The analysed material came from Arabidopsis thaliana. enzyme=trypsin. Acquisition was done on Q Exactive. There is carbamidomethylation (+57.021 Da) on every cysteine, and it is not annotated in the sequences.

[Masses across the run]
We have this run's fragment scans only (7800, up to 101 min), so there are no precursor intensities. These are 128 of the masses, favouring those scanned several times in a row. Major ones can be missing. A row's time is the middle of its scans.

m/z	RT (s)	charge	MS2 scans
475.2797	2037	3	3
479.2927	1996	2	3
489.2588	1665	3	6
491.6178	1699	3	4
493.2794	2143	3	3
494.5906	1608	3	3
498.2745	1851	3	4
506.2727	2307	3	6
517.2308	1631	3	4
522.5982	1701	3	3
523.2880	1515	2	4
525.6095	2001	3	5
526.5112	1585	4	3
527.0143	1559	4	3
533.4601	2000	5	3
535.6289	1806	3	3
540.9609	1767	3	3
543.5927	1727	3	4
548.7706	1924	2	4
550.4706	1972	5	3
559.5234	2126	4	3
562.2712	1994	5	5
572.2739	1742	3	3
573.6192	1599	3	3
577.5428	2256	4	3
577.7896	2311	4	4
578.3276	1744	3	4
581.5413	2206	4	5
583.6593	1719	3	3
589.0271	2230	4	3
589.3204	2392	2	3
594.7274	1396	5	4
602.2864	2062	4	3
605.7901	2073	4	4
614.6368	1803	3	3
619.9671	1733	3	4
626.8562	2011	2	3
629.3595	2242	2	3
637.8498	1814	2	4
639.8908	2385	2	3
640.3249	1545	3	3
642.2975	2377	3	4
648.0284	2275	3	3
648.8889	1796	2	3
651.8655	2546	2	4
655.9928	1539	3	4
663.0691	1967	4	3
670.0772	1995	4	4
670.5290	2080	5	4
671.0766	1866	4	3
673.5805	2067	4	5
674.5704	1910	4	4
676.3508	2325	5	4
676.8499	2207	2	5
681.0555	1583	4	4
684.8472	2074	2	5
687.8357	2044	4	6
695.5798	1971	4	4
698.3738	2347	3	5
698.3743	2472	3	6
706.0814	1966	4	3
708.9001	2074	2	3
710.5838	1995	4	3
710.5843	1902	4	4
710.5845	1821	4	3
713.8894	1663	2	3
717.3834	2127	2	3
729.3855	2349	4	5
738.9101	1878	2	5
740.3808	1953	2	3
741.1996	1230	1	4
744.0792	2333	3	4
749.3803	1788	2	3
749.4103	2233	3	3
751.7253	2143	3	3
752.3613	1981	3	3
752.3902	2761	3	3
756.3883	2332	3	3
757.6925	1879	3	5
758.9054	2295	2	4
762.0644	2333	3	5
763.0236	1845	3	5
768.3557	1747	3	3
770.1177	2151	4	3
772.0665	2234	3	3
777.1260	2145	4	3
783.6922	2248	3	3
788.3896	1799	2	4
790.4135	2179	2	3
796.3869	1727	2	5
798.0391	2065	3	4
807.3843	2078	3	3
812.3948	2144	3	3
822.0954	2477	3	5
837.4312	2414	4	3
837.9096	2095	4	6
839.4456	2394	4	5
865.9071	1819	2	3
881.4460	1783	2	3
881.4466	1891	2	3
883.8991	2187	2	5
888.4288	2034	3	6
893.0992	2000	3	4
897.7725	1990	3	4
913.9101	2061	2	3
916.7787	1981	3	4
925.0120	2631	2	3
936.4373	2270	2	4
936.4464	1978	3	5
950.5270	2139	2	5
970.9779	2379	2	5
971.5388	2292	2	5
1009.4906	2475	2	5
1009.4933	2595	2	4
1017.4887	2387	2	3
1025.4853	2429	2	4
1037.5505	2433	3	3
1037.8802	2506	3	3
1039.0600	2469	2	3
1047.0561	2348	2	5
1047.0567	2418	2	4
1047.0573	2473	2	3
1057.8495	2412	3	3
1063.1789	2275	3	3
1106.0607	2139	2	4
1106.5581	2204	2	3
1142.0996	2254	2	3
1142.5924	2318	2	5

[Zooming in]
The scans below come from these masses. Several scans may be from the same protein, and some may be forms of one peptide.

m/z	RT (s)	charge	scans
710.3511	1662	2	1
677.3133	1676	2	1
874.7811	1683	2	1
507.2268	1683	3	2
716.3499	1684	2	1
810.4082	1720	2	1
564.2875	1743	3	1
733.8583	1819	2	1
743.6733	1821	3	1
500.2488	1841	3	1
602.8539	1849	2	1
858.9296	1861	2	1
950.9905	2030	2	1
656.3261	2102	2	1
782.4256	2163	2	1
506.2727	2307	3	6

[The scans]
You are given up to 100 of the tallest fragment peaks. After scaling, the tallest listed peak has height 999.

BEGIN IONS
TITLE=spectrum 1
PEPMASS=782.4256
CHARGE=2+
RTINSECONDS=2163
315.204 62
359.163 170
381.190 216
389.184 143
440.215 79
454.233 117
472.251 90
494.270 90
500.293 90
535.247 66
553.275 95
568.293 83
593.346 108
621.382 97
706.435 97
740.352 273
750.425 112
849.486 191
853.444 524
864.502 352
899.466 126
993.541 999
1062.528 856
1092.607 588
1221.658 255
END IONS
Peak labels: 993.541 = y9; 1092.607 = y10; 864.502 = y8; 1221.658 = y11; 381.190 = y3; 454.233 = b5-H2O; 593.346 = y5; 706.435 = y6; 472.251 = b5; 494.270 = y4
Assignment: IGTAEVESALVLHPQ
Reliability: almost certain
Runners-up: none found

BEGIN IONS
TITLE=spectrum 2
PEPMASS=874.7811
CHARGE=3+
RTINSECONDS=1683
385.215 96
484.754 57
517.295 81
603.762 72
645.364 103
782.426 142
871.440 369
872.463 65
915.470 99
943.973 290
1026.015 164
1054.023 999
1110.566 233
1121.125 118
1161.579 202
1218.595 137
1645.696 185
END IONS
Peak labels: 1054.023 = y21 2+; 871.440 = b17 2+; 943.973 = y19 2+; 1110.566 = y22 2+; 782.426 = y8; 1218.595 = y12; 645.364 = y7; 915.470 = y18 2+; 385.215 = b4-H2O; 517.295 = y5; 484.754 = y10 2+
Assignment: VTTTIGYGSPNKANSYSVHGAALGEK
Reliability: highly likely
Runners-up: none found

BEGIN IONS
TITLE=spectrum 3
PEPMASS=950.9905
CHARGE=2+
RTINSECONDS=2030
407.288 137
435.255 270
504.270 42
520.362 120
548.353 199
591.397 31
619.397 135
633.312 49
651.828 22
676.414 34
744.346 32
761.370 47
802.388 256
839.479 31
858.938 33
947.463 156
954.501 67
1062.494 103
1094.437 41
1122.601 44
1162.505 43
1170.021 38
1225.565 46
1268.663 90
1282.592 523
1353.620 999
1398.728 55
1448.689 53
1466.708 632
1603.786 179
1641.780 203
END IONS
Peak labels: 1353.620 = y12; 1466.708 = y13; 1282.592 = y11; 802.388 = y14 2+; 1641.780 = b15; 548.353 = b5; 1603.786 = y14; 947.463 = y8; 619.397 = b6; 520.362 = a5; 1062.494 = y9; 1268.663 = b12; 954.501 = b9; 1448.689 = y13-H2O; 633.312 = y5; 761.370 = y6; 1225.565 = y10; 1122.601 = b11-H2O; 504.270 = y4; 676.414 = b7; 858.938 = y15 2+; 744.346 = y6-NH3; 839.479 = b8; 591.397 = a6
Assignment: ALLHLAGYDSVQEEDLK
Reliability: almost certain
Runners-up: none found

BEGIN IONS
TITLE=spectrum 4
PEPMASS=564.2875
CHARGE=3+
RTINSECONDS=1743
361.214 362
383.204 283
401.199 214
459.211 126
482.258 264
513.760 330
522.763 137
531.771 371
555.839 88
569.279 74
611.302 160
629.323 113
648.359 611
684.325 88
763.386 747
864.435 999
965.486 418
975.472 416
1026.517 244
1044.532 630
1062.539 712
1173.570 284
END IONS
Peak labels: 864.435 = y8; 763.386 = y7; 1062.539 = y10; 1044.532 = y10-H2O; 648.359 = y6; 965.486 = y9; 531.771 = y10 2+; 361.214 = y3; 1173.570 = y11-H2O; 482.258 = b5-H2O; 401.199 = b4; 611.302 = b6-H2O; 522.763 = y10-H2O 2+; 459.211 = ETVE internal; 629.323 = b6
Assignment: AVETVEPTTDSSIVDK
Reliability: highly likely
Runners-up: none found

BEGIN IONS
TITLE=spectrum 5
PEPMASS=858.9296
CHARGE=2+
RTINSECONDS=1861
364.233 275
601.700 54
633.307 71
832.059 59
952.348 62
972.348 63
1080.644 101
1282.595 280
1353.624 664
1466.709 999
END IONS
Relative to scan 3, this peptide measures about 184.12 Da lighter. Shared peaks include scan 3's y5, y11, y12 and y13. Moved by the same mass: that scan's b5 to 364.233 (b3 here).
Peak labels: 1466.709 = y13; 1353.624 = y12; 1282.595 = y11; 364.233 = b3; 633.307 = y5
Assignment: LHLAGYDSVQEEDLK
Reliability: highly likely
Runners-up: none found

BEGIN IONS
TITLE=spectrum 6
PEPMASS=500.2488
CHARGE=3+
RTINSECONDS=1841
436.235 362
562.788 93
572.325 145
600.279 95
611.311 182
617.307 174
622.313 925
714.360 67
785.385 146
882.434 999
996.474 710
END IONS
Peak labels: 882.434 = y6; 622.313 = y4; 996.474 = y7; 436.235 = y3; 611.311 = y9 2+; 617.307 = b5; 600.279 = b5-NH3; 562.788 = y8 2+; 714.360 = b6
Assignment: YNPKNPYWFNR
Reliability: almost certain
Runners-up: none found

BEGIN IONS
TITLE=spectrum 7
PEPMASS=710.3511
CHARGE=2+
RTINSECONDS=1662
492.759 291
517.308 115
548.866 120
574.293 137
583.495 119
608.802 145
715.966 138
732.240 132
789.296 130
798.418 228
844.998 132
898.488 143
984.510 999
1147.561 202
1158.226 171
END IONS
Peak labels: 984.510 = y10; 492.759 = y10 2+; 798.418 = y8; 1147.561 = y11; 608.802 = y12-H2O 2+; 574.293 = y11 2+; 517.308 = y5
Assignment: ANSYSVH(ox)GAALGEK
Reliability: less likely
Runners-up: none found

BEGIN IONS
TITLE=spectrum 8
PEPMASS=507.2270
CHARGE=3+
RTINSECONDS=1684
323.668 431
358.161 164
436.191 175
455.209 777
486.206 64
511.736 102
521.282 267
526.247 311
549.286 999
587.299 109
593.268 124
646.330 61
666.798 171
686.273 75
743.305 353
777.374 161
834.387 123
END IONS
Peak labels: 549.286 = b6; 455.209 = y4; 323.668 = b7 2+; 743.305 = y7; 526.247 = y5; 521.282 = a6; 436.191 = b5; 358.161 = y3; 777.374 = b8; 834.387 = b9; 686.273 = y6; 486.206 = y9 2+; 646.330 = b7
Assignment: SGHPGLPMGCAPMAH
Reliability: almost certain
Runners-up: none found

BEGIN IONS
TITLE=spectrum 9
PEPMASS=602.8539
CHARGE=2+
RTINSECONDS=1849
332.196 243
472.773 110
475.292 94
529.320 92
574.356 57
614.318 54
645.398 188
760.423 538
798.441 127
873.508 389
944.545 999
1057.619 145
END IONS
Peak labels: 944.545 = y9; 760.423 = y7; 873.508 = y8; 332.196 = b3; 645.398 = y6; 1057.619 = y10; 472.773 = y9 2+; 475.292 = y4; 529.320 = y10 2+; 574.356 = y5
Assignment: FLAIDAVEKAK
Reliability: almost certain
Runners-up: none found

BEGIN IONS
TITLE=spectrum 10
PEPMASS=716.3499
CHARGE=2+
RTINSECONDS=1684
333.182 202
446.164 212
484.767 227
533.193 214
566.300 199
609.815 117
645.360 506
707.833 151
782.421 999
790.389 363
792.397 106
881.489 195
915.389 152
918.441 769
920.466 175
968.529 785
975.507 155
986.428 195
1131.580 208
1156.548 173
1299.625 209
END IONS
Peak labels: 782.421 = y8; 968.529 = y10; 645.360 = y7; 484.767 = y10 2+; 533.193 = b5-H2O; 446.164 = b4-H2O; 1131.580 = y11; 333.182 = y3; 566.300 = y11 2+; 881.489 = y9; 986.428 = b10; 1156.548 = b12; 915.389 = b9; 707.833 = p-NH3 2+; 609.815 = y12 2+
Assignment: (fo)-ANSYSVHGAALGEK
Reliability: more likely than not
Runners-up: ANS(fo)YSVHGAALGEK, less likely
Too few site-determining ions to place the modification firmly.

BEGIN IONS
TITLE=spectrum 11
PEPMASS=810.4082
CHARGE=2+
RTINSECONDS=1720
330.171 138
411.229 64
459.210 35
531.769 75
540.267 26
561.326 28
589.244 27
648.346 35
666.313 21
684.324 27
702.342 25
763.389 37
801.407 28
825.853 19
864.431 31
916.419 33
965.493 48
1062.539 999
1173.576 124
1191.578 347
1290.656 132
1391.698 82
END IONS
Relative to scan 4, this peptide measures about 71.04 Da lighter. Recurring here: that scan's y6, y7, y8, y9, y10 and y10 2+.
Peak labels: 1062.539 = y10; 1191.578 = y11; 330.171 = b3; 1290.656 = y12; 1173.576 = y11-H2O; 1391.698 = y13; 531.769 = y10 2+; 411.229 = b4-H2O; 965.493 = y9; 763.389 = y7; 459.210 = ETVE internal; 648.346 = y6; 864.431 = y8; 801.407 = p-H2O 2+; 561.326 = y5; 540.267 = b5-H2O
Assignment: VETVEPTTDSSIVDK
Reliability: almost certain
Runners-up: none found

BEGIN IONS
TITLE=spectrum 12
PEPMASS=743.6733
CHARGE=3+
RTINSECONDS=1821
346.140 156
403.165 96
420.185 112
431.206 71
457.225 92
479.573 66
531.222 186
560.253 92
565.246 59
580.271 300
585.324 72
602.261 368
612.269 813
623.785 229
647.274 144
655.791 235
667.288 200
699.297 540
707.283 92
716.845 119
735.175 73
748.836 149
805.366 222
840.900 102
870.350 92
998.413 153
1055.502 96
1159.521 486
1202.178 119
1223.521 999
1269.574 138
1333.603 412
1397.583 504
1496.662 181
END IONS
Peak labels: 1223.521 = y9; 612.269 = y9 2+; 699.297 = y11 2+; 1397.583 = y11; 1159.521 = y9-CH4SO; 602.261 = b6-H2O; 580.271 = y9-CH4SO 2+; 655.791 = y10 2+; 623.785 = y10-CH4SO 2+; 805.366 = y13 2+; 531.222 = b5-H2O; 1496.662 = y12; 346.140 = b3-H2O; 998.413 = y7; 748.836 = y12 2+; 647.274 = y10-NH3 2+; 840.900 = y14 2+; 403.165 = b4-H2O; 707.283 = y5; 870.350 = y6; 560.253 = y4; 431.206 = y3
Assignment: EFSGQALVSSPQQYM(ox)EM(ox)HK
Reliability: almost certain
Runners-up: none found

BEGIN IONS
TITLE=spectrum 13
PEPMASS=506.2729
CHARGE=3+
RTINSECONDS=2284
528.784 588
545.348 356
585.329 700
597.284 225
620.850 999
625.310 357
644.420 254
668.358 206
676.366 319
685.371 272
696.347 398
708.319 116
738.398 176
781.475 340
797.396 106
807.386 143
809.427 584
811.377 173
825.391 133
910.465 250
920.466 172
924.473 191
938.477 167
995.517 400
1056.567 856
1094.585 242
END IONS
Peak labels: 620.850 = y10 2+; 1056.567 = y8; 585.329 = y9 2+; 528.784 = y8 2+; 545.348 = y4; 781.475 = y6; 676.366 = y11-H2O 2+; 685.371 = y11 2+; 644.420 = y5
Assignment: FEALGW(diox)HVIWVK
Reliability: highly likely
Runners-up: none found

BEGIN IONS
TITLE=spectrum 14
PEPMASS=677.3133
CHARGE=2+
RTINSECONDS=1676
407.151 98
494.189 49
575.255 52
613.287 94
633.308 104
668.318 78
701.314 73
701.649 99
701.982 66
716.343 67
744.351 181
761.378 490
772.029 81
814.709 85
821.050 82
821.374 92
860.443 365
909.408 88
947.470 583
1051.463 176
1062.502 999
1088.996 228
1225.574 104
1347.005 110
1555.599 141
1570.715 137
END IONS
Compared with scan 3, the neutral mass is about 547.35 Da lighter. Shared peaks include scan 3's y5, y6, y8, y9 and y10. Shifted by that mass: that scan's b9 to 407.151 (b4 here).
Peak labels: 1062.502 = y9; 947.470 = y8; 761.378 = y6; 860.443 = y7; 744.351 = y6-NH3; 633.308 = y5; 1225.574 = y10; 407.151 = b4; 613.287 = y10 2+; 668.318 = p-H2O 2+; 575.255 = b6-H2O; 494.189 = b5
Assignment: AGYDSVQEEDLK
Reliability: almost certain
Runners-up: none found

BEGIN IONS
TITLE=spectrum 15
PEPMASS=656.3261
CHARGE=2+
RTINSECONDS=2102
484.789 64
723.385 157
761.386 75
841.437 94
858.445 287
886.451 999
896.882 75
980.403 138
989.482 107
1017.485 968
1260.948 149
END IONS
Peak labels: 886.451 = b9; 1017.485 = b10; 858.445 = a9; 723.385 = b8; 989.482 = a10
Assignment: GVLHTTGGYMIY
Reliability: more likely than not
Runners-up: none found

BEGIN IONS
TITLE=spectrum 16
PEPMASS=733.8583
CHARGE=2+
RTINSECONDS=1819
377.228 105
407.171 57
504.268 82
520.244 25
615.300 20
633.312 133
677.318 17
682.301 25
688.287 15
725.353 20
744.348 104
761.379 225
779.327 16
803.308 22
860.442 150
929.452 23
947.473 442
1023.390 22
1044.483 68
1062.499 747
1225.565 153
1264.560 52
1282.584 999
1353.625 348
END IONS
Compared with scan 14, the neutral mass is about 113.09 Da heavier. The peaks in common include that scan's y5, y6, y7, y8, y9 and y10. Shifted by that mass: scan 14's b4 to 520.244 (b5 here).
Peak labels: 1282.584 = y11; 1062.499 = y9; 947.473 = y8; 1353.625 = y12; 761.379 = y6; 1225.565 = y10; 860.442 = y7; 633.312 = y5; 744.348 = y6-NH3; 504.268 = y4; 1044.483 = y9-H2O; 520.244 = b5; 615.300 = y5-H2O; 677.318 = y12 2+
Assignment: LAGYDSVQEEDLK
Reliability: almost certain
Runners-up: none found

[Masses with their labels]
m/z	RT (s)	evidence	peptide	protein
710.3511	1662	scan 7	ANSYSVH(ox)GAALGEK (only a guess)	TKL-1 (or a close relative), if the peptide is right
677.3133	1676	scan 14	AGYDSVQEEDLK	TKL-1
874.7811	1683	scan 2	VTTTIGYGSPNKANSYSVHGAALGEK	TKL-1 (or a close relative)
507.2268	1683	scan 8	SGHPGLPMGCAPMAH	TKL-1
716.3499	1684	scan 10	(fo)-ANSYSVHGAALGEK (site uncertain)	TKL-1 (or a close relative)
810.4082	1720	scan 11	VETVEPTTDSSIVDK	TKL-1
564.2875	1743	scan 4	AVETVEPTTDSSIVDK	TKL-1
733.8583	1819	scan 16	LAGYDSVQEEDLK	TKL-1
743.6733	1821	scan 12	EFSGQALVSSPQQYM(ox)EM(ox)HK	ACS
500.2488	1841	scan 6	YNPKNPYWFNR	TKL-1 (or a close relative)
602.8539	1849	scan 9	FLAIDAVEKAK	TKL-1 (or a close relative)
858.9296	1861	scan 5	LHLAGYDSVQEEDLK	TKL-1
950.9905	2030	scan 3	ALLHLAGYDSVQEEDLK	TKL-1
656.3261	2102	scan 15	GVLHTTGGYMIY (uncertain)	ACS, if the peptide is right
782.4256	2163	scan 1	IGTAEVESALVLHPQ	ACS
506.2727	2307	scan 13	FEALGW(diox)HVIWVK	TKL-1 (or a close relative)

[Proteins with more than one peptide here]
- Scans 1 and 12: 2 peptides of Acetyl-coenzyme A synthetase, chloroplastic/glyoxysomal (ACS, B9DGD6). These scans cover residues 97-115 and 623-637 of its 743 residues. Scan 15 may belong here too.
- Scans 2, 3, 4, 5, 6, 8, 9, 10, 11, 13, 14 and 16: 12 peptides of Transketolase-1, chloroplastic (TKL-1, Q8RWV0). These scans cover residues 68-83, 90-115, 124-134, 150-166, 283-294 and 322-347 of its 741 residues. 5 of the peptides could also come from a close relative. Scan 7 may belong here too.